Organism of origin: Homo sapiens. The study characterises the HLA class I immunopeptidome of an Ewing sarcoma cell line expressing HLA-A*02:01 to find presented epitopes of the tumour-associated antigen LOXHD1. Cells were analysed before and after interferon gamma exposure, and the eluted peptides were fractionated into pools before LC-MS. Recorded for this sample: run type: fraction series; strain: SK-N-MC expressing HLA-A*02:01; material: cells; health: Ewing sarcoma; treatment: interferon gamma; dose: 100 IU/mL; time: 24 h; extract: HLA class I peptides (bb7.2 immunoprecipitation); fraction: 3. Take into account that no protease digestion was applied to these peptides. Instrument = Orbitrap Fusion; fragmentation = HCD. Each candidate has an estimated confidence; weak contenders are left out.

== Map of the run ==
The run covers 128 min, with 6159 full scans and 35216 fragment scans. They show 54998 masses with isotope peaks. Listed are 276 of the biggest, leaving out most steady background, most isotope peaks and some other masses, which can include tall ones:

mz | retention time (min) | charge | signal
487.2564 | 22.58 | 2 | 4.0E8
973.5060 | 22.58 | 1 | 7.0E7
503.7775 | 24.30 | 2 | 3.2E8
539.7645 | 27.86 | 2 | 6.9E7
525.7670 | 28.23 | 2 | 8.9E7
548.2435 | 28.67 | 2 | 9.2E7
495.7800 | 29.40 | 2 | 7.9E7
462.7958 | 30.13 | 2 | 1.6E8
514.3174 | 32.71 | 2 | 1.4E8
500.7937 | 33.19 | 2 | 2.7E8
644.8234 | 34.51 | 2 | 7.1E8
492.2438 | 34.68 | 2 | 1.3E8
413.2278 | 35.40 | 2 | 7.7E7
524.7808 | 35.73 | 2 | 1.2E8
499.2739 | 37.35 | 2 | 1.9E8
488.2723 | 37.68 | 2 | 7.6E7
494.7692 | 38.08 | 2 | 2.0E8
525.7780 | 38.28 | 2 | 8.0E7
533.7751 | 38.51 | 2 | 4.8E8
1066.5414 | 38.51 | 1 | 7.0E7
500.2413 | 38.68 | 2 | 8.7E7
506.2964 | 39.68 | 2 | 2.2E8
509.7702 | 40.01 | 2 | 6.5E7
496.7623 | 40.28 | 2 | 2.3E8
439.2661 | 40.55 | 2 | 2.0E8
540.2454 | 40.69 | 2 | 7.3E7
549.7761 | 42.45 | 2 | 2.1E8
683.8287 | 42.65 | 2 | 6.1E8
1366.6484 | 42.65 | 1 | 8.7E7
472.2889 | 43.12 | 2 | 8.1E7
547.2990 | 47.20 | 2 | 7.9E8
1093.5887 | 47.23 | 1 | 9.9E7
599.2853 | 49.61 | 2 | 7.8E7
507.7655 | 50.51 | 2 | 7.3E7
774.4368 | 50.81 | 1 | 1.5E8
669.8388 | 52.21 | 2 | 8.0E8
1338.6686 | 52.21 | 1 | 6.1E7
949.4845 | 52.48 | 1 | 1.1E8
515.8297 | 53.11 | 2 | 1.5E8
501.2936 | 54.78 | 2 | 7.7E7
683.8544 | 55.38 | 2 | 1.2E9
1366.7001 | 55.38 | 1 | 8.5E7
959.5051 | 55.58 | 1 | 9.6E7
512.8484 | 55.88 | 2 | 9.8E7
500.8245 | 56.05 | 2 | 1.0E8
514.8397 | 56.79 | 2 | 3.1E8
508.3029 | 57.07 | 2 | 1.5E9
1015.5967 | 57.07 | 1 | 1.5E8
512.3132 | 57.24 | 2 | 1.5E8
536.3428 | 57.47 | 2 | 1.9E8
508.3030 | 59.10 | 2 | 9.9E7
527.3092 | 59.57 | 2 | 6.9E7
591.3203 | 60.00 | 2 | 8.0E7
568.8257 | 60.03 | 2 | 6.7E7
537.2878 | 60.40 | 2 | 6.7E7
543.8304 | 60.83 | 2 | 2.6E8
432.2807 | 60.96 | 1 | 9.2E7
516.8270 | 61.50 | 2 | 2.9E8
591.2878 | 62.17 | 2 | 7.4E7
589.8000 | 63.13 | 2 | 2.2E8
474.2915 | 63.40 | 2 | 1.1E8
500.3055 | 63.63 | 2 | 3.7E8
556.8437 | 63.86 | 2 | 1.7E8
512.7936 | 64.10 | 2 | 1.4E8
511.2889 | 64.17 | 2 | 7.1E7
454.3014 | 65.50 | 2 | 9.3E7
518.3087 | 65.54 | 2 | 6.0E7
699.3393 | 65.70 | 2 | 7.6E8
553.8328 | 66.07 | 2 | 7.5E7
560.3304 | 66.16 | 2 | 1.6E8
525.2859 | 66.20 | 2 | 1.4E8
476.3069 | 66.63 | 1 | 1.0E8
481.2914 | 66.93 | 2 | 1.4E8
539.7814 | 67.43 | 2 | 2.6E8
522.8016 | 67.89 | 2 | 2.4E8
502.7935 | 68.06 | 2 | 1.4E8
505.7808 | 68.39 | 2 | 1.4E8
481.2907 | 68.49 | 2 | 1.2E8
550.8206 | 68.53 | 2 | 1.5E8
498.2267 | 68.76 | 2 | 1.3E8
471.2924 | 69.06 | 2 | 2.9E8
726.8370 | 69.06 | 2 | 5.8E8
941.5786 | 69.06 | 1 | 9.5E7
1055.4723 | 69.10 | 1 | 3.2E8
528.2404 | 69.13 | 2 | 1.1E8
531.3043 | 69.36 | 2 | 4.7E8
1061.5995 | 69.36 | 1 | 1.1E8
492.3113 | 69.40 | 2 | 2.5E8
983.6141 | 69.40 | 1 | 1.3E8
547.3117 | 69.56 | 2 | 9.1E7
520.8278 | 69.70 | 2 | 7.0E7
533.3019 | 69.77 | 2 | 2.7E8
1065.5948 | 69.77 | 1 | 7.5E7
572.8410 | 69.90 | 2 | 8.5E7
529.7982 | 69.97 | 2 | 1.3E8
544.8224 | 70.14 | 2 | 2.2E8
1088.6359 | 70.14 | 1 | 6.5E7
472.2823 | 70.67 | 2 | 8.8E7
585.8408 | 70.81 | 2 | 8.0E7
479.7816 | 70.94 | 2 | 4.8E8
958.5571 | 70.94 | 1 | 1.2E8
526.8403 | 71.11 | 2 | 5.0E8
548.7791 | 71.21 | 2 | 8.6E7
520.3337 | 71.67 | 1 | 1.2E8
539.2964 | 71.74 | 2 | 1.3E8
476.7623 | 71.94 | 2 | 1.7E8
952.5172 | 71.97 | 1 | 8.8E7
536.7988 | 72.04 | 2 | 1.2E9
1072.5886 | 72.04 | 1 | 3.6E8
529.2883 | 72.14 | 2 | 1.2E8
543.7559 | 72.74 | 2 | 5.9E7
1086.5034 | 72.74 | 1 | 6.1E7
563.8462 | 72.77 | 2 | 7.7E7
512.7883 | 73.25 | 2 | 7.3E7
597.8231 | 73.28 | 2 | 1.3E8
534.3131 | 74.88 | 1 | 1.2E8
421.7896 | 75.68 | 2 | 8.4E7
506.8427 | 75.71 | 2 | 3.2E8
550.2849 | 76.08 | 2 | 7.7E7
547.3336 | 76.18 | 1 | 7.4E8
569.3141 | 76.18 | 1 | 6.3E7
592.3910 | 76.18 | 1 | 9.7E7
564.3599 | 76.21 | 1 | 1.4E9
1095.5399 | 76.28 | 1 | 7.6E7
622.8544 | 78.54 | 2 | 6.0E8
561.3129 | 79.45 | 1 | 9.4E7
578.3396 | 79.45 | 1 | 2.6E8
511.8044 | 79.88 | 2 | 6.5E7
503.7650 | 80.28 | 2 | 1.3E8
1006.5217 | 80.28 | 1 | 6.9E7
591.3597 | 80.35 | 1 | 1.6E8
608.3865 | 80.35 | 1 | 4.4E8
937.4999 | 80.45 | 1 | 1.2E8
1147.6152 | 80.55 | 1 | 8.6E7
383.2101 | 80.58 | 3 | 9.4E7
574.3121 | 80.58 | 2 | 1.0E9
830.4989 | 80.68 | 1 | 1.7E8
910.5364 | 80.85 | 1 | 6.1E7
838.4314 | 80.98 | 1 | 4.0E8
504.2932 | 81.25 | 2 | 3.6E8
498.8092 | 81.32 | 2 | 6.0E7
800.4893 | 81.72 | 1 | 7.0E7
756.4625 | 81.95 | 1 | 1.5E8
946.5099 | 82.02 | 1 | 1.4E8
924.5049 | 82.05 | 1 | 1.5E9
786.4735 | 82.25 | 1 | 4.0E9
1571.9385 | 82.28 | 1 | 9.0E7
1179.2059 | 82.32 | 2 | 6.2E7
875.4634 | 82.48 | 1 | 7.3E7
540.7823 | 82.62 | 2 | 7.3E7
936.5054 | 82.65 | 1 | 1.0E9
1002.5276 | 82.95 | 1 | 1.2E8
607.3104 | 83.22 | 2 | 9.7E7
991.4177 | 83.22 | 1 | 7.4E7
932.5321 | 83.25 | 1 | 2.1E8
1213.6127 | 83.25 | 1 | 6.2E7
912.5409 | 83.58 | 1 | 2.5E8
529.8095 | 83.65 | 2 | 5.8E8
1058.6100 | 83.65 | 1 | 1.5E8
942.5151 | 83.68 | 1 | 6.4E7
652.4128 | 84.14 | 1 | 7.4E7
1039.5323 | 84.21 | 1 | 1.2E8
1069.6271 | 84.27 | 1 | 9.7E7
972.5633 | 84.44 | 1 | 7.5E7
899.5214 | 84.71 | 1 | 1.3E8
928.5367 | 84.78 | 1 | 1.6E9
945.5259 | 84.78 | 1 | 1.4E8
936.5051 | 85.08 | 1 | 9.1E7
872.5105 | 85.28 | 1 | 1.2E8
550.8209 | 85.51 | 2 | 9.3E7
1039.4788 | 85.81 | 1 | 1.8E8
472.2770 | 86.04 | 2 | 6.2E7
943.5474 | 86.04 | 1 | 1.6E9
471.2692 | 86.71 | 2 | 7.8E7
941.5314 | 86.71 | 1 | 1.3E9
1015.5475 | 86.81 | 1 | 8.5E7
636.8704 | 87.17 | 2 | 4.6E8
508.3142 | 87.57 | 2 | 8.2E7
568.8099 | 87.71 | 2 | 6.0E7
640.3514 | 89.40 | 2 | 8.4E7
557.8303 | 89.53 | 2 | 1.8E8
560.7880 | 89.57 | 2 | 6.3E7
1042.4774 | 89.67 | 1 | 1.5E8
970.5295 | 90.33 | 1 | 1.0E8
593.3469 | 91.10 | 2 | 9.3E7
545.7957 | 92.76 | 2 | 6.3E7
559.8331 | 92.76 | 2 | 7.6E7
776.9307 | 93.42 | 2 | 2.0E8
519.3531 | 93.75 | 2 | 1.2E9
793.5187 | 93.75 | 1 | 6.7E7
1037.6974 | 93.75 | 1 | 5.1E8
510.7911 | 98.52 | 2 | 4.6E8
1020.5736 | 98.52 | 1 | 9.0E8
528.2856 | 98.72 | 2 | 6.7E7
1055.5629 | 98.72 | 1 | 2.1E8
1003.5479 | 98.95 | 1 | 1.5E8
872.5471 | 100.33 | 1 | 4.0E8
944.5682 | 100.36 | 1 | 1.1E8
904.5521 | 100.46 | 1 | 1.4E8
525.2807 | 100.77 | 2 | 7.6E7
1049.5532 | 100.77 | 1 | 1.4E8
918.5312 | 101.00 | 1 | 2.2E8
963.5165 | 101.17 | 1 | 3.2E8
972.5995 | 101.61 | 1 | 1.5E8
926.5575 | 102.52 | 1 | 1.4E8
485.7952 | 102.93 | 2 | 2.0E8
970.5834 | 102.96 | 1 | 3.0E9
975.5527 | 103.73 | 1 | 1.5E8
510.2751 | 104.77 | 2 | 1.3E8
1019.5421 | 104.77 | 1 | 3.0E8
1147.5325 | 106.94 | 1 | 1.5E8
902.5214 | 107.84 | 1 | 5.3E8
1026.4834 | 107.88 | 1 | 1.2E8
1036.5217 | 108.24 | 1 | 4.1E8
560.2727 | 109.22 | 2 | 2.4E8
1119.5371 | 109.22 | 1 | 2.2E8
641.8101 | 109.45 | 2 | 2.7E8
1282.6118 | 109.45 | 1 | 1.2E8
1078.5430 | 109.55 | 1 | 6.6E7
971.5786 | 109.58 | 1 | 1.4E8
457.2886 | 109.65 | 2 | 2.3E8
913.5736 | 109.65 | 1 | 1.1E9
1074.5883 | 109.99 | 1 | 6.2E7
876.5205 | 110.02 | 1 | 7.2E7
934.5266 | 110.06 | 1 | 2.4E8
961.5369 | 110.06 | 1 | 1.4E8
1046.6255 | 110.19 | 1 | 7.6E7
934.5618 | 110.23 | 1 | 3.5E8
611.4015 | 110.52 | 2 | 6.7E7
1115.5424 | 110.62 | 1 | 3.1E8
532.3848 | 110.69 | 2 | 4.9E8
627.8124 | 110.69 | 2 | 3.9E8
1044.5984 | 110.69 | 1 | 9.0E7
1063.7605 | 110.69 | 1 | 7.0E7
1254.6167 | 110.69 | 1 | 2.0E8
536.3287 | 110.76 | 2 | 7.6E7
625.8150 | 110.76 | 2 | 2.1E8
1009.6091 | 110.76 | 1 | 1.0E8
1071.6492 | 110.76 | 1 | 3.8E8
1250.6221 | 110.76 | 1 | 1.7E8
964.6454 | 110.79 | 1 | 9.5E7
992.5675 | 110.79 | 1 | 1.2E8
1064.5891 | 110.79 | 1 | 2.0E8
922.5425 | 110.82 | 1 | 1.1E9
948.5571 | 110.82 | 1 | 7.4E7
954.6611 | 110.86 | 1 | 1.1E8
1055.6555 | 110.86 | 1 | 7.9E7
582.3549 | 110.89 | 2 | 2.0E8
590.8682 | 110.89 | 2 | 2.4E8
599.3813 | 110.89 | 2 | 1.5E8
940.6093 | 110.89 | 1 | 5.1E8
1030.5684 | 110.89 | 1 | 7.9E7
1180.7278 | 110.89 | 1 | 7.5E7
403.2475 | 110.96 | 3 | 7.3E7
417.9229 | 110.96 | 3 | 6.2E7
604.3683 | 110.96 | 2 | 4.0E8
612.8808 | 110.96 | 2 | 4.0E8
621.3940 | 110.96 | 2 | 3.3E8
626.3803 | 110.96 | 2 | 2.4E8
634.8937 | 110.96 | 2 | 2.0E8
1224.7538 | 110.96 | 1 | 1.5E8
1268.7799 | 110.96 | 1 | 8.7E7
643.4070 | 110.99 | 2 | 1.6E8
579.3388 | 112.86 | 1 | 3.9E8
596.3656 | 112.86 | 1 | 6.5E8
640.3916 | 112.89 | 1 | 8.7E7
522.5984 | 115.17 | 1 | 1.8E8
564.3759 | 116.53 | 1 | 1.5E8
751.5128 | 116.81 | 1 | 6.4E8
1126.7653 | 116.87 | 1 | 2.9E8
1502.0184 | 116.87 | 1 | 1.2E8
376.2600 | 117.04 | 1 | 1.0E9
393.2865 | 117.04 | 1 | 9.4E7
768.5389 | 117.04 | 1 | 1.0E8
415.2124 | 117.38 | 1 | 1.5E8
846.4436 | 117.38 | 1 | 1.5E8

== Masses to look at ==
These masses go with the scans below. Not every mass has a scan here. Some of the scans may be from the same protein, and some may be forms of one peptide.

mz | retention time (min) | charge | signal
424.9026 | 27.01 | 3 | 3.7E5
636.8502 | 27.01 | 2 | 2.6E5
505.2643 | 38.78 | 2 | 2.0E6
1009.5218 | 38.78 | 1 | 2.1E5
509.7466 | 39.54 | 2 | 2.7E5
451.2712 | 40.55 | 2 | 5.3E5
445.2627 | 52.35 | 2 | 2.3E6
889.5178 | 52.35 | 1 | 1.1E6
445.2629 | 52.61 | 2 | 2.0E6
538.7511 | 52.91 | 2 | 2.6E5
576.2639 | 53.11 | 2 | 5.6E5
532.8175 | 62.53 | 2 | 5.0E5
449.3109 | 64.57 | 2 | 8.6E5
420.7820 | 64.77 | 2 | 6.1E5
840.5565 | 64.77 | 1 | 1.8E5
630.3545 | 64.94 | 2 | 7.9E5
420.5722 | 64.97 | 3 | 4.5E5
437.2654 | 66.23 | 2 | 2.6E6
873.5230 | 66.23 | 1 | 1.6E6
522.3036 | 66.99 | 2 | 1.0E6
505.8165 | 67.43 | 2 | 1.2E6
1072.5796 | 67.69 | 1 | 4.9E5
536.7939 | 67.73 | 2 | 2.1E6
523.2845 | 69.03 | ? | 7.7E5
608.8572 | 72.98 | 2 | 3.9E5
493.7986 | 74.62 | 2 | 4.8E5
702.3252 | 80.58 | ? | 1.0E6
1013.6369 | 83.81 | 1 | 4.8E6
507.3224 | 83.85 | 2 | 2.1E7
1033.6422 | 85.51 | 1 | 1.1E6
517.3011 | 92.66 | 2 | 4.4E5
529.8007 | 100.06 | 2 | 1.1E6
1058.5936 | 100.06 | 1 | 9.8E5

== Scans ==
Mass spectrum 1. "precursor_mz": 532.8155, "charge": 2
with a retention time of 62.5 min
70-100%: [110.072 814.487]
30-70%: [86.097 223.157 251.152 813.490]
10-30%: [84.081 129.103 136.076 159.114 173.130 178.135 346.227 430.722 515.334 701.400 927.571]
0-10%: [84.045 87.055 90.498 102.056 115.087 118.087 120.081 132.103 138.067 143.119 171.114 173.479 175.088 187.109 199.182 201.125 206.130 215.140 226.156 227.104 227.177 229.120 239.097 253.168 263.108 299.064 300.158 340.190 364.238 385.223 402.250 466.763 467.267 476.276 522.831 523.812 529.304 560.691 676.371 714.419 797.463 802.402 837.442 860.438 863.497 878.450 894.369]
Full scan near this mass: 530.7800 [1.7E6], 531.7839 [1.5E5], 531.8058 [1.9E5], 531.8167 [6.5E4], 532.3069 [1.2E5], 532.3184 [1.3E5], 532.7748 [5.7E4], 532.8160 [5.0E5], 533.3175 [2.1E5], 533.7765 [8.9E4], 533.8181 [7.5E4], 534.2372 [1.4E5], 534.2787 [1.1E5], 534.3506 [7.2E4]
Sequence: HLLGEIRNL
Match probability: 99%
Peaks accounted for: 814.487 -> y7, 110.072 -> imm. H, 223.157 -> a2, 251.152 -> b2, 86.097 -> imm. L/I, 701.400 -> y6, 927.571 -> y8, 346.227 -> b3-H2O, 515.334 -> y4, 199.182 -> int(LL-CO), 227.177 -> int(LL), 300.158 -> int(LGE), 132.103 -> y1, 229.120 -> y2-NH3, 402.250 -> y3, 171.114 -> int(LG), 102.056 -> imm. E, 385.223 -> y3-NH3, 84.045 -> imm. E-H2O, 797.463 -> y7-NH3, 143.119 -> int(LG-CO), 364.238 -> b3, 523.812 -> p-H2O++, 467.267 -> b8++, 87.055 -> imm. N

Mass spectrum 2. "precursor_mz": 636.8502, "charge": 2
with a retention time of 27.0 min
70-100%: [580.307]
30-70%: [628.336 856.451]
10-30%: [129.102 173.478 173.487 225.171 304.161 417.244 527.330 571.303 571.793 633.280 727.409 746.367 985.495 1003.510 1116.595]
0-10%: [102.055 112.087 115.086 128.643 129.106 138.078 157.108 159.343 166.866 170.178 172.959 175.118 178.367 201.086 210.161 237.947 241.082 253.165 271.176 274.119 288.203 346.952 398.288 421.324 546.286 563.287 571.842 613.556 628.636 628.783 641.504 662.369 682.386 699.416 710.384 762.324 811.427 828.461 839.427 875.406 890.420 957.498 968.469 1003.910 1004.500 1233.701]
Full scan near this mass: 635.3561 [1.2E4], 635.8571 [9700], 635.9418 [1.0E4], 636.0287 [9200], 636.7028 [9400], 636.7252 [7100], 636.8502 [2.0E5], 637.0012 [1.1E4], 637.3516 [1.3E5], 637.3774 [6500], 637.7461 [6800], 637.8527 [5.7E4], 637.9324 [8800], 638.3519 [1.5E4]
Sequence: RLKEAEEERL
Match probability: 99%
Peaks accounted for: 628.336 -> p-NH3++, 856.451 -> b7, 417.244 -> y3, 1003.510 -> y8, 727.409 -> b6, 571.303 -> b9++, 746.367 -> y6, 527.330 -> b4, 985.495 -> b8, 1116.595 -> y9, 957.498 -> a8, 288.203 -> y2, 710.384 -> b6-NH3, 112.087 -> imm. R-NH3, 968.469 -> b8-NH3, 828.461 -> a7, 102.055 -> imm. E, 398.288 -> b3, 253.165 -> b2-NH3, 875.406 -> y7, 546.286 -> y4, 699.416 -> a6, 271.176 -> y2-NH3, 839.427 -> b7-NH3

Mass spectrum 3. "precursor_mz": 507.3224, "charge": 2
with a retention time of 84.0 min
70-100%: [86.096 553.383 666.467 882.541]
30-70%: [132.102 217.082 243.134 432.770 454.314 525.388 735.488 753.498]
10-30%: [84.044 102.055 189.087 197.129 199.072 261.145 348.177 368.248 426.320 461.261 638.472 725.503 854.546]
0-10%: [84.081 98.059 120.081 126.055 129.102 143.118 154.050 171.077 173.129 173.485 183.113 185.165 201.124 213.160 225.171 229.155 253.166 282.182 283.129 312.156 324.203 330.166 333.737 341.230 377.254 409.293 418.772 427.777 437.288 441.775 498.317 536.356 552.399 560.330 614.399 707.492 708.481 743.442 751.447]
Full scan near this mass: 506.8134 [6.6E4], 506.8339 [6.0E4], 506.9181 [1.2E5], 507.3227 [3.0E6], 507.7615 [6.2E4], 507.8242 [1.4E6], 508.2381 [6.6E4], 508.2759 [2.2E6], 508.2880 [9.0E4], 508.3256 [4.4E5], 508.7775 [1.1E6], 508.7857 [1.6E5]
Sequence: RLALVISEL
Match probability: 99%
Peaks accounted for: 86.096 -> imm. L/I, 553.383 -> b5, 666.467 -> b6, 882.541 -> b8, 132.102 -> y1, 753.498 -> b7, 432.770 -> b8-H2O++, 525.388 -> a5, 454.314 -> b4, 217.082 -> int(SE), 735.488 -> b7-H2O, 243.134 -> y2-H2O, 638.472 -> a6, 102.055 -> imm. E, 348.177 -> y3, 854.546 -> a8, 189.087 -> int(SE-CO), 368.248 -> b7-H2O++, 426.320 -> a4, 84.044 -> imm. E-H2O, 461.261 -> y4, 725.503 -> a7, 261.145 -> y2, 199.072 -> int(SE-H2O), 441.775 -> b8++, 333.737 -> b6++, 437.288 -> b4-NH3, 498.317 -> p-H2O++, 330.166 -> y3-H2O, 173.129 -> int(IS-CO), 341.230 -> b3, 377.254 -> b7++, 183.113 -> int(IS-H2O), 324.203 -> b3-NH3, 201.124 -> int(IS), 536.356 -> b5-NH3, 253.166 -> b2-NH3, 185.165 -> int(LV-CO), 213.160 -> int(LV), 560.330 -> y5

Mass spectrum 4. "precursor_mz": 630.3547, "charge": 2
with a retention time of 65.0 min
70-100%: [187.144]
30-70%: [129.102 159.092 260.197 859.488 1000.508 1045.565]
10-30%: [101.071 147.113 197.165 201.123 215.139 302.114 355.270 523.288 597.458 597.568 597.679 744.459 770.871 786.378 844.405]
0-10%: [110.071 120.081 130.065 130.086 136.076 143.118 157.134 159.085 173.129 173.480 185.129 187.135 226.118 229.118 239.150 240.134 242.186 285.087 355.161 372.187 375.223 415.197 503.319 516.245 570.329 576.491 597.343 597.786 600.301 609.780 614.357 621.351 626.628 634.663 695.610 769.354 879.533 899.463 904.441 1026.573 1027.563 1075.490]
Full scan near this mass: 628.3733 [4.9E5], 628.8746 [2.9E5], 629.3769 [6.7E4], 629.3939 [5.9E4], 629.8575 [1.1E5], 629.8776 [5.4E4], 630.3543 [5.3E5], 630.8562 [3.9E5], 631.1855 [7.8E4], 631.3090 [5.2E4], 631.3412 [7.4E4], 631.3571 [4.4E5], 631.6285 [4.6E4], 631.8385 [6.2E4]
Sequence: TLWDIQKDLK
Match probability: 99%
Peaks accounted for: 187.144 -> a2, 159.092 -> imm. W, 1045.565 -> y8, 129.102 -> y1-H2O, 260.197 -> y2, 859.488 -> y7, 1000.508 -> b8, 523.288 -> y8++, 215.139 -> b2, 302.114 -> int(WD), 744.459 -> y6, 147.113 -> y1, 101.071 -> imm. Q, 201.123 -> int(DI-CO), 130.086 -> y1-NH3, 503.319 -> y4, 516.245 -> b4, 621.351 -> p-H2O++, 242.186 -> y2-H2O, 372.187 -> int(QKD), 229.118 -> int(DI), 375.223 -> y3, 415.197 -> int(LWD), 1027.563 -> y8-H2O

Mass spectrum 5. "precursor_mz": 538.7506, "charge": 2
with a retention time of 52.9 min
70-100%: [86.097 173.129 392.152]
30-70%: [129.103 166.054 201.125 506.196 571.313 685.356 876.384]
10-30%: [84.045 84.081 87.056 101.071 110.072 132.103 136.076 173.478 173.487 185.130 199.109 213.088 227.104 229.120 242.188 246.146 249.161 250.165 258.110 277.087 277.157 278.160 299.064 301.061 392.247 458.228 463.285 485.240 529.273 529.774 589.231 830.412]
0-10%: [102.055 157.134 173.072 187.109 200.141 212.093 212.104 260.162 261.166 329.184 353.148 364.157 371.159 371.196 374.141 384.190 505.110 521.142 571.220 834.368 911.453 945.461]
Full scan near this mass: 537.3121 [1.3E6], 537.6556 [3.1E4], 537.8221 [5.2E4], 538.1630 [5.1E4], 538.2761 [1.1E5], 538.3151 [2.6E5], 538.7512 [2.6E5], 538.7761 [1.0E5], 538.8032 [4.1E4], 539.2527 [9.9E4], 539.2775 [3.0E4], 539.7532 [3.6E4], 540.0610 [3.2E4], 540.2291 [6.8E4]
Sequence: SLQELNPEM(ox)
Match probability: 99%
Peaks accounted for: 86.097 -> imm. L/I, 392.152 -> y3, 173.129 -> a2, 506.196 -> y4, 571.313 -> b5, 166.054 -> y1, 685.356 -> b6, 201.125 -> b2, 876.384 -> y7, 101.071 -> imm. Q, 84.045 -> imm. E-H2O, 227.104 -> int(PE), 485.240 -> int(QELN), 458.228 -> b4, 87.056 -> imm. N, 199.109 -> int(PE-CO), 258.110 -> int(QE), 277.087 -> y2-H2O, 911.453 -> b8, 374.141 -> y3-H2O, 102.055 -> imm. E, 329.184 -> b3, 371.196 -> int(LQE), 212.104 -> int(NP)

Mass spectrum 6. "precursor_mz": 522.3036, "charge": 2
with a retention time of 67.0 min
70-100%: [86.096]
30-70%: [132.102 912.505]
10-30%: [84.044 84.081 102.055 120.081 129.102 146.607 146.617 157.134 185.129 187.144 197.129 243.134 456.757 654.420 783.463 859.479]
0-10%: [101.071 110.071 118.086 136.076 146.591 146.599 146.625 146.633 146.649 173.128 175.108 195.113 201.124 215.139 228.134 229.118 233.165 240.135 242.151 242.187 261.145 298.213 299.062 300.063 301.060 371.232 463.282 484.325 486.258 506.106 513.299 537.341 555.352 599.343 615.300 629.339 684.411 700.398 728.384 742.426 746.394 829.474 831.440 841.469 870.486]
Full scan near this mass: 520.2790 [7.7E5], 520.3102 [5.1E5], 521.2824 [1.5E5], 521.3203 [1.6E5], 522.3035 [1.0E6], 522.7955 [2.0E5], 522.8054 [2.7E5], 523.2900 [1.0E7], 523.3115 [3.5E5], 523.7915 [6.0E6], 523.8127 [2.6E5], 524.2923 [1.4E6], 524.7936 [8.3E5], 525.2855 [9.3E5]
Sequence: LALKEVEEI
Match probability: 99%
Peaks accounted for: 86.096 -> imm. L/I, 132.102 -> y1, 912.505 -> b8, 157.134 -> a2, 783.463 -> b7, 84.081 -> imm. K-NH3, 185.129 -> b2, 859.479 -> y7, 243.134 -> y2-H2O, 102.055 -> imm. E, 84.044 -> imm. E-H2O, 456.757 -> b8++, 654.420 -> b6, 728.384 -> y6-H2O, 746.394 -> y6, 261.145 -> y2, 555.352 -> b5, 242.187 -> int(LK), 513.299 -> p-H2O++, 229.118 -> int(EV), 841.469 -> y7-H2O, 201.124 -> int(EV-CO), 371.232 -> int(LKE), 537.341 -> b5-H2O, 298.213 -> b3, 486.258 -> int(KEVE)

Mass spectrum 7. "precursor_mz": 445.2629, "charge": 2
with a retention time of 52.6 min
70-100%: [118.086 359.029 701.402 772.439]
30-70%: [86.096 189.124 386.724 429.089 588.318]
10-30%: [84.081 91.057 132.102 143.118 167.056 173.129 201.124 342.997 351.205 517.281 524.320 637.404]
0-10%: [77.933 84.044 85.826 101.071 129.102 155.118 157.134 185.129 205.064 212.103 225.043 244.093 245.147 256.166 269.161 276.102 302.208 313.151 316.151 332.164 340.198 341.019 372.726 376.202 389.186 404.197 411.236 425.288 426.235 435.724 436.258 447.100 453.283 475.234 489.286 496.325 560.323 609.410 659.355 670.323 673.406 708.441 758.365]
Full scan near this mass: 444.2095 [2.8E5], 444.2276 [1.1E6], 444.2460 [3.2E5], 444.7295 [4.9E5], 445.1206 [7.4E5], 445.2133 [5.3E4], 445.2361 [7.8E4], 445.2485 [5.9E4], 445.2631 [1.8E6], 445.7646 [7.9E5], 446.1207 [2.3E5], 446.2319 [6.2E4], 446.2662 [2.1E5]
Sequence: KGM(ox)AIALAV
Match probability: 99%
Peaks accounted for: 701.402 -> b7, 772.439 -> b8, 118.086 -> y1, 86.096 -> imm. L/I, 189.124 -> y2, 588.318 -> b6, 386.724 -> b8++, 84.081 -> imm. K-NH3, 517.281 -> b5, 637.404 -> b7-CH4SO, 351.205 -> b7++, 524.320 -> b6-CH4SO, 708.441 -> b8-CH4SO, 276.102 -> int(GM(ox)A), 185.129 -> int(AI), 489.286 -> a5, 560.323 -> a6, 404.197 -> b4, 673.406 -> a7, 453.283 -> b5-CH4SO, 157.134 -> int(AI-CO), 436.258 -> p-H2O++, 340.198 -> b4-CH4SO, 376.202 -> a4, 205.064 -> int(GM(ox)), 269.161 -> b3-CH4SO, 302.208 -> y3, 256.166 -> int(AIA), 332.164 -> int(M(ox)AI), 389.186 -> int(GM(ox)AI)

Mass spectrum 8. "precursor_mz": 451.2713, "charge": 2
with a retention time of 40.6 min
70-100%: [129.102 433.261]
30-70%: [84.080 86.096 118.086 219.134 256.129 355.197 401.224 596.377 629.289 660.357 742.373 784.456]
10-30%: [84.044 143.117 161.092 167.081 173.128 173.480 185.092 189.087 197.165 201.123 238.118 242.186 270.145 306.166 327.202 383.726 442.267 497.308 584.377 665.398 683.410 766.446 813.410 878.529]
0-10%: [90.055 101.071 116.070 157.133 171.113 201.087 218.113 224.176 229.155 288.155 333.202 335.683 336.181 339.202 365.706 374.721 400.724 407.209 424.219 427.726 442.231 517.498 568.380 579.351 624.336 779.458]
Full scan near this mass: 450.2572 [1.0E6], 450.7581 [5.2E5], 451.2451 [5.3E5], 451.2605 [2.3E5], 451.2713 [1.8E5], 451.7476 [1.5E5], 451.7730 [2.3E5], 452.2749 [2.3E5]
Sequence: KIPSAVSTV
Match probability: 99%
Peaks accounted for: 256.129 -> int(PSA), 118.086 -> y1, 84.080 -> imm. K-NH3, 660.357 -> y7, 596.377 -> b6, 784.456 -> b8, 219.134 -> y2, 355.197 -> int(PSAV), 86.096 -> imm. L/I, 238.118 -> int(PSA-H2O), 242.186 -> b2, 683.410 -> b7, 497.308 -> b5, 306.166 -> y3, 383.726 -> b8-H2O++, 665.398 -> b7-H2O, 766.446 -> b8-H2O, 442.267 -> p-H2O++, 201.123 -> y2-H2O, 442.231 -> int(PSAVS), 288.155 -> y3-H2O, 568.380 -> a6, 224.176 -> b2-H2O, 333.202 -> b7-H2O++, 579.351 -> b6-NH3

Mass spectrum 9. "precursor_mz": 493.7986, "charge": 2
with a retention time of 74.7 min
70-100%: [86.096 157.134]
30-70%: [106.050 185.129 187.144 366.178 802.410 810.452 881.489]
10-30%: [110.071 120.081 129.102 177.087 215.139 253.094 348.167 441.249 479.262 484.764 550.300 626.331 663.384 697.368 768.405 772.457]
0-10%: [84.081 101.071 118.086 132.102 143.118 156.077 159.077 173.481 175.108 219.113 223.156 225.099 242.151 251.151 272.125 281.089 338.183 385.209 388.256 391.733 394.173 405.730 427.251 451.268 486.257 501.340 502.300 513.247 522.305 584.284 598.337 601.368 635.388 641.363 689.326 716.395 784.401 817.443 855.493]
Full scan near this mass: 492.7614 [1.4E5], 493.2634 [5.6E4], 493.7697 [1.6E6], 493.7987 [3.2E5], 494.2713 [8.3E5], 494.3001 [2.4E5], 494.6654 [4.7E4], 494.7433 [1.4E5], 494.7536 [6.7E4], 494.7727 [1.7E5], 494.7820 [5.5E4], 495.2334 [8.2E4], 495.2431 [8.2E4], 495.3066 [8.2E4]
Sequence: TIGDVIKQL
Match probability: 95%
Peaks accounted for: 86.096 -> imm. L/I, 187.144 -> a2, 772.457 -> y7, 215.139 -> b2, 84.081 -> imm. K-NH3, 272.125 -> int(GDV), 101.071 -> imm. Q, 388.256 -> y3, 385.209 -> int(IGDV), 486.257 -> b5, 242.151 -> y2-H2O, 501.340 -> y4, 855.493 -> b8, 132.102 -> y1
Apparently also in the isolation window: AIIDHIFAS, 2+, precursor 493.77. Ions: 106.050 -> y1, 177.087 -> y2, 185.129 -> b2, 550.300 -> b5, 663.384 -> b6, 689.326 -> y6, 802.410 -> y7, 810.452 -> b7, 881.489 -> b8

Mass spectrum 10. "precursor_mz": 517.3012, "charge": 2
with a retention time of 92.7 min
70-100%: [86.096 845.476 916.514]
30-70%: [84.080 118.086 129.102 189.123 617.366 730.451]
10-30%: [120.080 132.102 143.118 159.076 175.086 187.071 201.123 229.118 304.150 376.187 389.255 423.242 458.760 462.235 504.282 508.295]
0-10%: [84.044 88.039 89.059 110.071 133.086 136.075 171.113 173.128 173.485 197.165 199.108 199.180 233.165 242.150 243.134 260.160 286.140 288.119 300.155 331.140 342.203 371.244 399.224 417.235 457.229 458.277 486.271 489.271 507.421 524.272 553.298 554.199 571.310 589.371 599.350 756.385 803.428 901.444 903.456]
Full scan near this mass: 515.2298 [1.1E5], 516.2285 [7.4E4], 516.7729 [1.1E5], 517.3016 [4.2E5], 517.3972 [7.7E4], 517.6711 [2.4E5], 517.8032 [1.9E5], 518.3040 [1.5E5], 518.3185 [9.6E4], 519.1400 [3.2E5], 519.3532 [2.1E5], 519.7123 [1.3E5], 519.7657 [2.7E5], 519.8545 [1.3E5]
Sequence: KFLDIIDAV
Match probability: 99%
Peaks accounted for: 86.096 -> imm. L/I, 916.514 -> b8, 845.476 -> b7, 118.086 -> y1, 617.366 -> b5, 84.080 -> imm. K-NH3, 730.451 -> b6, 189.123 -> y2, 120.080 -> imm. F, 458.760 -> b8++, 187.071 -> int(DA), 504.282 -> b4, 389.255 -> b3, 229.118 -> int(LD), 304.150 -> y3, 159.076 -> int(DA-CO), 376.187 -> int(FLD), 508.295 -> p-H2O++, 201.123 -> int(LD-CO), 423.242 -> b7++, 589.371 -> a5, 88.039 -> imm. D, 342.203 -> int(LDI), 417.235 -> y4, 371.244 -> b3-H2O, 171.113 -> y2-H2O, 486.271 -> b4-H2O, 399.224 -> y4-H2O, 300.155 -> int(IDA), 489.271 -> int(FLDI), 599.350 -> b5-H2O, 457.229 -> int(DIID), 286.140 -> y3-H2O

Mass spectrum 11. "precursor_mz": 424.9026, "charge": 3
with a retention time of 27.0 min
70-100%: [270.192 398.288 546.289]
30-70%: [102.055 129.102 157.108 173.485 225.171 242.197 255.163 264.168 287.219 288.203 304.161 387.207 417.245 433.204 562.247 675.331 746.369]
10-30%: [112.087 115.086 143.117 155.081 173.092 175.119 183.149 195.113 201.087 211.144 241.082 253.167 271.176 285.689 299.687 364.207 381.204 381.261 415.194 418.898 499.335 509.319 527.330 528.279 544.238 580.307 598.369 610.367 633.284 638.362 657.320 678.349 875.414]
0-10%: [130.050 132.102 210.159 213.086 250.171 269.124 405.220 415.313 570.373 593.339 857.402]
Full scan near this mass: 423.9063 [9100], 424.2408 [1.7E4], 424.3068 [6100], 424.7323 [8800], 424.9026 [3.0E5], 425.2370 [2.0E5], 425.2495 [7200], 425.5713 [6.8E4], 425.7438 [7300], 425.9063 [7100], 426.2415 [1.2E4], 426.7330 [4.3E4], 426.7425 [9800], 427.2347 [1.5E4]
The same neutral mass as scan 2, at another charge and at about the same time. Recurring here: that scan's b3, b4, y2, y3, y4, y6 and y7.
Sequence: RLKEAEEERL
Match probability: 99%
Peaks accounted for: 546.289 -> y4, 398.288 -> b3, 270.192 -> b2, 675.331 -> y5, 102.055 -> imm. E, 746.369 -> y6, 417.245 -> y3, 242.197 -> a2, 264.168 -> b4++, 255.163 -> b4-H2O++, 288.203 -> y2, 527.330 -> b4, 112.087 -> imm. R-NH3, 201.087 -> int(EA), 657.320 -> y5-H2O, 418.898 -> p-H2O+++, 381.261 -> b3-NH3, 173.092 -> int(EA-CO), 509.319 -> b4-H2O, 544.238 -> int(EEER), 499.335 -> a4, 271.176 -> y2-NH3, 528.279 -> y4-H2O, 598.369 -> b5, 415.194 -> int(EER), 364.207 -> b6++, 299.687 -> b5++, 875.414 -> y7, 253.167 -> b2-NH3, 570.373 -> a5, 857.402 -> y7-H2O, 132.102 -> y1

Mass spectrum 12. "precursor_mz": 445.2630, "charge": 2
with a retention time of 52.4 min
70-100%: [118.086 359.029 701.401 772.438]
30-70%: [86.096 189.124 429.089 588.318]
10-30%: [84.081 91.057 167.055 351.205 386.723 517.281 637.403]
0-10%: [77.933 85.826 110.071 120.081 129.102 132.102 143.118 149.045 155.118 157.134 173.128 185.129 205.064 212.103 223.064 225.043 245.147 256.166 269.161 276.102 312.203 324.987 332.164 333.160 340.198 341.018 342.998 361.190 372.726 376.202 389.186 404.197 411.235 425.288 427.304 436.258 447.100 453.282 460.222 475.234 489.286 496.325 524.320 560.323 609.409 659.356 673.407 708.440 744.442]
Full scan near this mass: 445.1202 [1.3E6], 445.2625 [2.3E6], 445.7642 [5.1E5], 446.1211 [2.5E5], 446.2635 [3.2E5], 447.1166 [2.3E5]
The same precursor as scan 7 and at about the same time. The peaks in common include scan 7's b5, b6, b7, b7++, b8, b8++, y1 and y2.
Sequence: KGM(ox)AIALAV
Match probability: 99%
Peaks accounted for: 701.401 -> b7, 772.438 -> b8, 118.086 -> y1, 189.124 -> y2, 86.096 -> imm. L/I, 588.318 -> b6, 386.723 -> b8++, 84.081 -> imm. K-NH3, 517.281 -> b5, 351.205 -> b7++, 637.403 -> b7-CH4SO, 524.320 -> b6-CH4SO, 185.129 -> int(AI), 708.440 -> b8-CH4SO, 560.323 -> a6, 489.286 -> a5, 276.102 -> int(GM(ox)A), 404.197 -> b4, 157.134 -> int(AI-CO), 673.407 -> a7, 453.282 -> b5-CH4SO, 340.198 -> b4-CH4SO, 205.064 -> int(GM(ox)), 376.202 -> a4, 436.258 -> p-H2O++, 256.166 -> int(AIA), 332.164 -> int(M(ox)AI), 333.160 -> b3, 389.186 -> int(GM(ox)AI), 269.161 -> b3-CH4SO, 744.442 -> a8

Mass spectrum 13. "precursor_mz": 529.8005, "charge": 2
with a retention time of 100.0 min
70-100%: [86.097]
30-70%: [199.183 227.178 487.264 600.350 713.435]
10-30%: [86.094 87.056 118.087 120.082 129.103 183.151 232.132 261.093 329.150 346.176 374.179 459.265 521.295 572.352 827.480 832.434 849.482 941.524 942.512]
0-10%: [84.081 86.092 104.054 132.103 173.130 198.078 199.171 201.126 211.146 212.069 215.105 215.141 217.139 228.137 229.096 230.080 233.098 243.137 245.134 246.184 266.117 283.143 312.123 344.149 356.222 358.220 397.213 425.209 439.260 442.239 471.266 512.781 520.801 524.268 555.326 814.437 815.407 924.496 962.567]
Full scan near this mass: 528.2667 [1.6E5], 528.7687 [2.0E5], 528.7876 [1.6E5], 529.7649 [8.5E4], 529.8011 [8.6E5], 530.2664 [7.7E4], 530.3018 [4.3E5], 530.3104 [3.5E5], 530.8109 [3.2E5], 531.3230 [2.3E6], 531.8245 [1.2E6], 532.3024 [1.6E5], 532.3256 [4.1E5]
Sequence: LIMELINNV
Match probability: 99%
Peaks accounted for: 86.097 -> imm. L/I, 199.183 -> a2, 227.178 -> b2, 600.350 -> b5, 713.435 -> b6, 487.264 -> b4, 374.179 -> int(IME), 261.093 -> int(ME), 346.176 -> y3, 87.056 -> imm. N, 832.434 -> y7, 459.265 -> y4, 118.087 -> y1, 941.524 -> b8, 232.132 -> y2, 572.352 -> y5, 521.295 -> p-NH3++, 329.150 -> y3-NH3, 827.480 -> b7, 229.096 -> int(NN), 104.054 -> imm. M, 358.220 -> b3, 215.105 -> y2-NH3, 815.407 -> y7-NH3, 243.137 -> int(EL), 233.098 -> int(ME-CO), 520.801 -> p-H2O++, 356.222 -> int(ELI), 924.496 -> b8-NH3, 228.137 -> int(IN), 245.134 -> int(IM), 215.141 -> int(EL-CO), 442.239 -> y4-NH3, 217.139 -> int(IM-CO), 555.326 -> y5-NH3

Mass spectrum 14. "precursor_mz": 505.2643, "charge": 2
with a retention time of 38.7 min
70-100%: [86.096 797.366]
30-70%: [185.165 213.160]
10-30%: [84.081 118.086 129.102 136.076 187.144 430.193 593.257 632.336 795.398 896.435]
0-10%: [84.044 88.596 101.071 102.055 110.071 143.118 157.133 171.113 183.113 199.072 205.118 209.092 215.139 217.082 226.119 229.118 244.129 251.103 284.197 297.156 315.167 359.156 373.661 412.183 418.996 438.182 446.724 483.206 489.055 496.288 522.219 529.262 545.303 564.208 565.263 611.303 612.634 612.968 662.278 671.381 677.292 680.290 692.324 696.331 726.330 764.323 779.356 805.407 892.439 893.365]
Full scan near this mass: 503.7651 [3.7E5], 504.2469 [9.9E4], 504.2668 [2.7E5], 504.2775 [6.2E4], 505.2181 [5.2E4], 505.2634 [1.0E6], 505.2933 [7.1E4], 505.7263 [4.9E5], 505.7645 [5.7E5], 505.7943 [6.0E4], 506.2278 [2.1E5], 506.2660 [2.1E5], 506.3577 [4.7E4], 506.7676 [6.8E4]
Sequence: IVADKDYSV
Match probability: 99%
Peaks accounted for: 797.366 -> y7, 86.096 -> imm. L/I, 185.165 -> a2, 213.160 -> b2, 118.086 -> y1, 430.193 -> int(ADKD), 84.081 -> imm. K-NH3, 896.435 -> y8, 136.076 -> imm. Y, 726.330 -> y6, 244.129 -> int(DK), 779.356 -> y7-H2O, 892.439 -> b8, 205.118 -> y2, 611.303 -> y5, 251.103 -> int(YS), 805.407 -> b7, 359.156 -> int(DKD), 143.118 -> int(VA-CO), 446.724 -> b8++, 171.113 -> int(VA), 284.197 -> b3, 483.206 -> y4, 315.167 -> int(ADK), 522.219 -> int(DKDY)
Apparently also in the isolation window: TM(ox)NSNLSEV, 2+, precursor 505.73. Ions: 564.208 -> b5, 677.292 -> b6, 764.323 -> b7, 893.365 -> b8

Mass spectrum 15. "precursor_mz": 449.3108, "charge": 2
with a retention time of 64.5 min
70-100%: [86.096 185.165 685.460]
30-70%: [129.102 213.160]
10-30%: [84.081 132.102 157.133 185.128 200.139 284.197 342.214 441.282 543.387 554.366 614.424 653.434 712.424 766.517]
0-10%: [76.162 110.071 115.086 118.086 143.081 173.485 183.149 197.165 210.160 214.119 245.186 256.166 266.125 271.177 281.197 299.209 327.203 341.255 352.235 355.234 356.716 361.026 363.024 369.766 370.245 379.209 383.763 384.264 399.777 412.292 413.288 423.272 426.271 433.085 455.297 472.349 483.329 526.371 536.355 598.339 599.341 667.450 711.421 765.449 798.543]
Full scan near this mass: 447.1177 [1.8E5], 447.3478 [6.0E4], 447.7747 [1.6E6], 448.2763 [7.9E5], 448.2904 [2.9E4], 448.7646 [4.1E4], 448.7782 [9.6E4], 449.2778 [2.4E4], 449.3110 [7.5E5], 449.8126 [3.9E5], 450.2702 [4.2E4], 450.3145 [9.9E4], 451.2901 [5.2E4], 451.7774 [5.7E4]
Sequence: VLAAAKVIL
Match probability: 99%
Peaks accounted for: 86.096 -> imm. L/I, 685.460 -> y7, 185.165 -> a2, 213.160 -> b2, 554.366 -> b6, 200.139 -> int(AK), 614.424 -> y6, 84.081 -> imm. K-NH3, 766.517 -> b8, 157.133 -> int(LA-CO), 132.102 -> y1, 185.128 -> int(LA), 653.434 -> b7, 284.197 -> b3, 342.214 -> int(AAAK), 543.387 -> y5, 370.245 -> int(AAKV), 143.081 -> int(AA), 798.543 -> y8, 355.234 -> b4, 472.349 -> y4, 256.166 -> int(LAA), 399.777 -> y8++, 245.186 -> y2, 526.371 -> a6, 271.177 -> int(AAK), 115.086 -> int(AA-CO), 412.292 -> int(AKVI), 426.271 -> b5, 327.203 -> int(LAAA), 214.119 -> int(AAA), 299.209 -> int(AKV), 383.763 -> b8++, 341.255 -> int(KVI), 536.355 -> b6-H2O

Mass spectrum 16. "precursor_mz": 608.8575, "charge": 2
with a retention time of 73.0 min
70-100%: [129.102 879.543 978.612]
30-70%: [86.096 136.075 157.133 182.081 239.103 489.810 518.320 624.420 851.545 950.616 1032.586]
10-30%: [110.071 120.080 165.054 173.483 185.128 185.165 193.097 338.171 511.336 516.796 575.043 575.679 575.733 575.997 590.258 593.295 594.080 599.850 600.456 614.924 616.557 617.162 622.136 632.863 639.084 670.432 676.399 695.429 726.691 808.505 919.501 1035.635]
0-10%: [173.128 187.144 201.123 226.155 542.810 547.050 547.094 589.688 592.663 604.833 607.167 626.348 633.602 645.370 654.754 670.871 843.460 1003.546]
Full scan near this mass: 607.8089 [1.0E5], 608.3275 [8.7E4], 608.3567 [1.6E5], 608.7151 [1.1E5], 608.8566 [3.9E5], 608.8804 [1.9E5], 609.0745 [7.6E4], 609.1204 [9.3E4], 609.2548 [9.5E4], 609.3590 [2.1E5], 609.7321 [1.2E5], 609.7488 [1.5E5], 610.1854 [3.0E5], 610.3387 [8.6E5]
Sequence: ALLGRIPSAVGY
Match probability: 99%
Peaks accounted for: 879.543 -> b9, 978.612 -> b10, 239.103 -> y2, 86.096 -> imm. L/I, 136.075 -> imm. Y, 182.081 -> y1, 851.545 -> a9, 157.133 -> a2, 1032.586 -> y10, 518.320 -> b11++, 950.616 -> a10, 489.810 -> b10++, 624.420 -> b6, 1035.635 -> b11, 593.295 -> y6, 185.128 -> b2, 919.501 -> y9, 511.336 -> b5, 338.171 -> y3, 808.505 -> b8, 599.850 -> p-H2O++, 516.796 -> y10++

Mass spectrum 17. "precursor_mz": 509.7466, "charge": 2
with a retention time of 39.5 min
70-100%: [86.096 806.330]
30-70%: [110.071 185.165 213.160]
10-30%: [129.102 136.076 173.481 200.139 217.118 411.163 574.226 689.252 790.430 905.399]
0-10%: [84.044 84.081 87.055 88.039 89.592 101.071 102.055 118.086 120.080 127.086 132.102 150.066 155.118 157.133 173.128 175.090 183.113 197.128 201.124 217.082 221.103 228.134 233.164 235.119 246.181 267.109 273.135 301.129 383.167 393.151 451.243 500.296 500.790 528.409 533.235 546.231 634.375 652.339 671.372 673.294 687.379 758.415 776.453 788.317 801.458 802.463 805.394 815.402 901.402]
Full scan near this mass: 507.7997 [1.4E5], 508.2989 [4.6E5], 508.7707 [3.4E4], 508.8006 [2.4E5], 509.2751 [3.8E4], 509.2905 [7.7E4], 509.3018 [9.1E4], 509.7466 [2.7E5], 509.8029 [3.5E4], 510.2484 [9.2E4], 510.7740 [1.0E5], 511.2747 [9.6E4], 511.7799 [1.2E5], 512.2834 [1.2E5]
Sequence: IVGSEHYDV
Match probability: 98%
Peaks accounted for: 86.096 -> imm. L/I, 806.330 -> y7, 185.165 -> a2, 110.071 -> imm. H, 213.160 -> b2, 905.399 -> y8, 411.163 -> int(GSEH), 136.076 -> imm. Y, 533.235 -> y4, 788.317 -> y7-H2O, 84.044 -> imm. E-H2O, 301.129 -> int(HY), 273.135 -> int(HY-CO), 267.109 -> int(EH), 88.039 -> imm. D, 118.086 -> y1, 102.055 -> imm. E, 217.082 -> int(SE), 901.402 -> b8

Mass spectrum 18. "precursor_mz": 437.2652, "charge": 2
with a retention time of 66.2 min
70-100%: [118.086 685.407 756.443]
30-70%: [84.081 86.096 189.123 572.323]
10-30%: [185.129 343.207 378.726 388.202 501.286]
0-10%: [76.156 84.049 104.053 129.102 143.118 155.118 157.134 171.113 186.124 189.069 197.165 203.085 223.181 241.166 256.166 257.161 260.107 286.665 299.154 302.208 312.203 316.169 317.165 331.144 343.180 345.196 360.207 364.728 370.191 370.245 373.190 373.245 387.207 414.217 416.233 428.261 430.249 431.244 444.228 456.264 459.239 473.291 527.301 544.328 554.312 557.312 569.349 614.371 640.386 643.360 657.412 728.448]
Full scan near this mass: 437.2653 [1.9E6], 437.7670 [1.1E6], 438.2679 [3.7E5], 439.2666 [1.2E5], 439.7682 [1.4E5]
Against scan 7, this peptide measures about 16.00 Da lighter. The peaks in common include scan 7's y1, y2 and y3. Shifted by that mass, divided by the ion's charge: that scan's b4 to 388.202, b5 to 501.286, b6 to 572.323, b7 to 685.407, b7++ to 343.207.
Sequence: KGMAIALAV
Match probability: 99%
Peaks accounted for: 685.407 -> b7, 118.086 -> y1, 756.443 -> b8, 572.323 -> b6, 86.096 -> imm. L/I, 189.123 -> y2, 84.081 -> imm. K-NH3, 378.726 -> b8++, 501.286 -> b5, 388.202 -> b4, 343.207 -> b7++, 185.129 -> int(AI), 473.291 -> a5, 544.328 -> a6, 260.107 -> int(GMA), 657.412 -> a7, 157.134 -> int(AI-CO), 256.166 -> int(AIA), 317.165 -> b3, 373.190 -> int(GMAI), 189.069 -> int(GM), 373.245 -> y4, 554.312 -> b6-H2O, 428.261 -> p-H2O++, 299.154 -> b3-H2O, 302.208 -> y3, 728.448 -> a8, 360.207 -> a4, 171.113 -> y2-H2O, 203.085 -> int(MA), 370.191 -> b4-H2O, 387.207 -> int(MAIA), 316.169 -> int(MAI), 186.124 -> b2, 104.053 -> imm. M, 286.665 -> b6++

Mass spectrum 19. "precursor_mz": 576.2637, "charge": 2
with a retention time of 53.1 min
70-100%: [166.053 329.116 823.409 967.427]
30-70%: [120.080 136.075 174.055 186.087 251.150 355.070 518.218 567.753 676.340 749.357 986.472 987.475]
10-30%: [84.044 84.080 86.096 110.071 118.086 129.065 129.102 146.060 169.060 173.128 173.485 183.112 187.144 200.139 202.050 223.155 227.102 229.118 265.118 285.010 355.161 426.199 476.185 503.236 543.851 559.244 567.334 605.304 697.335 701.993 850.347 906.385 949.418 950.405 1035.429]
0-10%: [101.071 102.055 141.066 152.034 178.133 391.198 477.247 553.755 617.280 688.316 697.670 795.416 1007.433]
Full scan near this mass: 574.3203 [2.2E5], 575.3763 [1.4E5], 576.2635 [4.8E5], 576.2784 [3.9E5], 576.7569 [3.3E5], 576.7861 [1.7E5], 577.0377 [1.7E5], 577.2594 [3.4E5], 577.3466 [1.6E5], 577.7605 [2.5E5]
Sequence: HLPEQAFYM(ox)
Match probability: 99%
Peaks accounted for: 166.053 -> y1, 329.116 -> y2, 823.409 -> b7, 136.075 -> imm. Y, 987.475 -> b8 iso1, 986.472 -> b8, 567.753 -> p-NH3++, 120.080 -> imm. F, 676.340 -> b6, 251.150 -> b2, 223.155 -> a2, 355.161 -> int(PEQ), 86.096 -> imm. L/I, 110.071 -> imm. H, 265.118 -> y2-CH4SO, 476.185 -> y3, 426.199 -> int(PEQA), 84.044 -> imm. E-H2O, 605.304 -> b5, 227.102 -> int(PE), 101.071 -> imm. Q, 102.055 -> imm. E, 477.247 -> b4, 795.416 -> a7

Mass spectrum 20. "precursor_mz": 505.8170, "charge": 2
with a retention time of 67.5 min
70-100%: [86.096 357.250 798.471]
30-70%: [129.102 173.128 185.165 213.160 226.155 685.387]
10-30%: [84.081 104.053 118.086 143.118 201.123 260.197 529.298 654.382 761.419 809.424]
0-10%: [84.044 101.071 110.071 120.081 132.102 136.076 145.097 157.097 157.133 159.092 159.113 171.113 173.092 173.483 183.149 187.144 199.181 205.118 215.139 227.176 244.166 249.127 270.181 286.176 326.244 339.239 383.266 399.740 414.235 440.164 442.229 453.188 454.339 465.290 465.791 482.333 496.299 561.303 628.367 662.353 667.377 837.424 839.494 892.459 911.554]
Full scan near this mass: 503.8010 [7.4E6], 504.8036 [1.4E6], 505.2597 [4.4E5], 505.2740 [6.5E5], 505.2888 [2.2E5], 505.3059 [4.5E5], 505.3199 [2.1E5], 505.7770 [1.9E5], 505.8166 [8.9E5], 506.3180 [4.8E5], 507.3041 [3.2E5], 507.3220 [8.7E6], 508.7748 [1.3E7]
Sequence: VLLGVGDPKI
Match probability: 99%
Peaks accounted for: 86.096 -> imm. L/I, 357.250 -> y3, 798.471 -> y8, 185.165 -> a2, 213.160 -> b2, 129.102 -> int(GV-CO), 685.387 -> y7, 226.155 -> int(PK), 84.081 -> imm. K-NH3, 529.298 -> y5, 654.382 -> b7, 143.118 -> int(LG-CO), 260.197 -> y2, 399.740 -> y8++, 199.181 -> int(LL-CO), 132.102 -> y1, 326.244 -> b3, 482.333 -> b5, 171.113 -> int(LG), 628.367 -> y6, 911.554 -> y9, 383.266 -> b4, 227.176 -> int(LL), 157.097 -> int(GV), 270.181 -> int(LGV), 667.377 -> y7-H2O, 454.339 -> a5, 339.239 -> y3-H2O

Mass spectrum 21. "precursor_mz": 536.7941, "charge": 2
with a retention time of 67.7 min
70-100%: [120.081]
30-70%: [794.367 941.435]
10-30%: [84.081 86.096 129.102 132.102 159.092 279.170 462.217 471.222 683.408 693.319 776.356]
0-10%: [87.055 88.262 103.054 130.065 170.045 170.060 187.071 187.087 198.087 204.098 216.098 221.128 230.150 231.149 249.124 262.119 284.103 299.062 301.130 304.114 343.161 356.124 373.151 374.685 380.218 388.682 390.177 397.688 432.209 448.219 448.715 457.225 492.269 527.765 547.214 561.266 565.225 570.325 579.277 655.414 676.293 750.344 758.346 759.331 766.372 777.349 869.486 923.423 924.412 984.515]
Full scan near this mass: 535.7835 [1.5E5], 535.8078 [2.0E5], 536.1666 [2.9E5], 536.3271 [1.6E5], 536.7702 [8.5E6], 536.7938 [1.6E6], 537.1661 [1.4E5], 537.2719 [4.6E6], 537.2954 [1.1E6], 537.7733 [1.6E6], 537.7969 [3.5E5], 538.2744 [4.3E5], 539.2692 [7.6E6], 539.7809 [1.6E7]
Sequence: KVNDLLWNA
Match probability: 99%
Peaks accounted for: 86.096 -> imm. L/I, 84.081 -> imm. K-NH3, 683.408 -> b6, 159.092 -> imm. W, 869.486 -> b7, 204.098 -> y2, 87.055 -> imm. N, 570.325 -> b5, 492.269 -> b8++, 390.177 -> y3, 373.151 -> y3-NH3, 187.071 -> y2-NH3, 655.414 -> a6
Apparently also in the isolation window: KTSDFNTFL, 2+, precursor 536.77. Ions: 132.102 -> y1, 230.150 -> b2, 279.170 -> y2, 380.218 -> y3, 432.209 -> b4, 579.277 -> b5, 693.319 -> b6, 794.367 -> b7, 941.435 -> b8

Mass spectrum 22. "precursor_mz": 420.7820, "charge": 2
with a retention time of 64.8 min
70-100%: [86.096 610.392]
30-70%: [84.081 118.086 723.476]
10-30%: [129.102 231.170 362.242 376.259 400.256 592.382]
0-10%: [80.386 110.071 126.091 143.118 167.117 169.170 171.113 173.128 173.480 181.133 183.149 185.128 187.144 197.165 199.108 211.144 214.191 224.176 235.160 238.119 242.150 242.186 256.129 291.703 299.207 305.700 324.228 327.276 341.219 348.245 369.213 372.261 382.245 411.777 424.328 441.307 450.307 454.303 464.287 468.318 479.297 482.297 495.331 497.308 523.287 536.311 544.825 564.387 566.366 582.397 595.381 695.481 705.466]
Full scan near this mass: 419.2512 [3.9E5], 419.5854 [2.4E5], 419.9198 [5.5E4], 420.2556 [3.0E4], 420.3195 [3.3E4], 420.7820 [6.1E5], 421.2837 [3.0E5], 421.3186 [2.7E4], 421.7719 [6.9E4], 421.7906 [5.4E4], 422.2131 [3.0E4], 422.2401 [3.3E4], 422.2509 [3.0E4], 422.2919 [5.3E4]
Sequence: KLGTPLLV
Match probability: 90%
Peaks accounted for: 86.096 -> imm. L/I, 610.392 -> b6, 723.476 -> b7, 118.086 -> y1, 84.081 -> imm. K-NH3, 231.170 -> y2, 400.256 -> b4, 362.242 -> b7++, 592.382 -> b6-H2O, 382.245 -> b4-H2O, 183.149 -> int(PL-CO), 582.397 -> a6, 705.466 -> b7-H2O, 211.144 -> int(PL), 497.308 -> b5, 441.307 -> y4, 369.213 -> int(LGTP), 143.118 -> int(LG-CO), 324.228 -> int(PLL), 238.119 -> int(GTP-H2O), 372.261 -> a4, 695.481 -> a7, 411.777 -> p-H2O++, 242.186 -> b2, 305.700 -> b6++, 214.191 -> a2, 479.297 -> b5-H2O, 256.129 -> int(GTP), 299.207 -> b3, 171.113 -> int(LG), 224.176 -> b2-H2O, 199.108 -> int(TP)

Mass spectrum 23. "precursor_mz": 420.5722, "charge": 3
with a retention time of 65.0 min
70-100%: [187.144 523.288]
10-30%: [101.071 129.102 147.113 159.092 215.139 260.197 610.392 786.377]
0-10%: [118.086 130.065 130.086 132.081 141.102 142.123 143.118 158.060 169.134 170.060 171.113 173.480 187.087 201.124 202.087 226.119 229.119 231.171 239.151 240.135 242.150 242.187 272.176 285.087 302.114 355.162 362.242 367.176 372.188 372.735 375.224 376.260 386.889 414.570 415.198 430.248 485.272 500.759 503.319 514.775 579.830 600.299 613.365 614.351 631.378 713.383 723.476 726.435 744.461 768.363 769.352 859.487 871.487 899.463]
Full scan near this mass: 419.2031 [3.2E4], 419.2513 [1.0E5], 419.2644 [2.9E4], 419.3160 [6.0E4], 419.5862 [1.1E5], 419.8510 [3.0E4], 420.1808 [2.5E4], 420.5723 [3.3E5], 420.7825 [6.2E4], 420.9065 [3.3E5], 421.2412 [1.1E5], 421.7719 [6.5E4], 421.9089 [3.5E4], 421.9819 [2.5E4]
The same neutral mass as scan 4, at another charge and at about the same time. The peaks in common include scan 4's b2, y1, y2, y3, y4, y6, y7 and y8++.
Sequence: TLWDIQKDLK
Match probability: 99%
Peaks accounted for: 523.288 -> y8++, 187.144 -> a2, 159.092 -> imm. W, 260.197 -> y2, 215.139 -> b2, 129.102 -> y1-H2O, 101.071 -> imm. Q, 147.113 -> y1, 859.487 -> y7, 579.830 -> y9++, 302.114 -> int(WD), 201.124 -> int(DI-CO), 130.086 -> y1-NH3, 744.461 -> y6, 514.775 -> y8-NH3++, 500.759 -> b8++, 375.224 -> y3, 503.319 -> y4, 631.378 -> y5, 485.272 -> int(DIQK), 430.248 -> y7++, 242.187 -> y2-H2O, 372.188 -> int(QKD), 414.570 -> p-H2O+++, 415.198 -> int(LWD), 614.351 -> y5-NH3, 242.150 -> int(IQ), 372.735 -> y6++, 229.119 -> int(DI), 613.365 -> y5-H2O, 386.889 -> y9+++

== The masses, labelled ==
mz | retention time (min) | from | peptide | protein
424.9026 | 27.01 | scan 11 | RLKEAEEERL | SPDL1
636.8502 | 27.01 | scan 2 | RLKEAEEERL | SPDL1
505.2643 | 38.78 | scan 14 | IVADKDYSV | LDHB
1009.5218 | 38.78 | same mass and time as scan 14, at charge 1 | IVADKDYSV | LDHB
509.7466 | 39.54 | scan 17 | IVGSEHYDV | ATP5F1B
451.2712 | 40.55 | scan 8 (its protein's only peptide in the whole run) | KIPSAVSTV | SLC9A1 (rests on one peptide)
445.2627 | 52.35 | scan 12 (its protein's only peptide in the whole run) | KGM(ox)AIALAV | CXCL11 (rests on one peptide)
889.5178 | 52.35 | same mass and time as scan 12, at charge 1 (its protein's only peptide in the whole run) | KGM(ox)AIALAV | CXCL11 (rests on one peptide)
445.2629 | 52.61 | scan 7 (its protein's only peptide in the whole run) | KGM(ox)AIALAV | CXCL11 (rests on one peptide)
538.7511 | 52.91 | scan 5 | SLQELNPEM(ox) | LDHB
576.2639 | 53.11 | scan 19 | HLPEQAFYM(ox) | ATP5F1B
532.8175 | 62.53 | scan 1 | HLLGEIRNL | SPDL1
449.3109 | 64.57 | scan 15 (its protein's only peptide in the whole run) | VLAAAKVIL | CENPW (rests on one peptide)
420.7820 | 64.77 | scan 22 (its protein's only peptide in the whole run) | KLGTPLLV | PARD3B (rests on one peptide)
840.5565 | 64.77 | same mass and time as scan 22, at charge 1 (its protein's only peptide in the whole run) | KLGTPLLV | PARD3B (rests on one peptide)
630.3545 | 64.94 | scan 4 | TLWDIQKDLK | LDHB
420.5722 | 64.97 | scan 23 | TLWDIQKDLK | LDHB
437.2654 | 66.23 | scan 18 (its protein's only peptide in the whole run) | KGMAIALAV | CXCL11 (rests on one peptide)
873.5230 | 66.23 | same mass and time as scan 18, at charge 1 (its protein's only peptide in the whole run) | KGMAIALAV | CXCL11 (rests on one peptide)
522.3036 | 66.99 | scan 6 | LALKEVEEI | NOP56
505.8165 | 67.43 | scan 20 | VLLGVGDPKI | NOP56
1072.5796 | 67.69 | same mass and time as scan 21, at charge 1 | KVNDLLWNA | ELP1
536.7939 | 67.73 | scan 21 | KVNDLLWNA | ELP1
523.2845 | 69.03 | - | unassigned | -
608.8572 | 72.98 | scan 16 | ALLGRIPSAVGY | ATP5F1B
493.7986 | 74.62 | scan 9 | TIGDVIKQL | ELP3
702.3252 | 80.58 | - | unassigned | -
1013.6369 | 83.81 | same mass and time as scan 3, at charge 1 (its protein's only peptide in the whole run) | RLALVISEL | TRIM26 (rests on one peptide)
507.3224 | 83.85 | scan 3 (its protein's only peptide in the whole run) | RLALVISEL | TRIM26 (rests on one peptide)
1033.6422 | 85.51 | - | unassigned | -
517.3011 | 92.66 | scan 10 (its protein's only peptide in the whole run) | KFLDIIDAV | ZBTB41 (rests on one peptide)
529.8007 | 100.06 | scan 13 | LIMELINNV | ATP5F1B
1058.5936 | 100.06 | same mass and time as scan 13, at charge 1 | LIMELINNV | ATP5F1B

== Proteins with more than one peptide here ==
- Scans 1, 2 and 11: 2 peptides of Protein Spindly (SPDL1, Q96EA4). These scans cover residues 12-21 and 332-340 of its 605 residues.
- Scans 4, 5, 14 and 23: 3 peptides of L-lactate dehydrogenase B chain (LDHB, P07195). These scans cover residues 78-86, 211-219 and 323-332 of its 334 residues.
- Scans 6 and 20: 2 peptides of Nucleolar protein 56 (NOP56, O00567). These scans cover residues 17-25 and 91-100 of its 594 residues.
- Scans 13, 16, 17 and 19: 4 peptides of ATP synthase F(1) complex subunit beta, mitochondrial (ATP5F1B, P06576). These scans cover residues 215-223, 320-331, 412-420 and 501-509 of its 529 residues.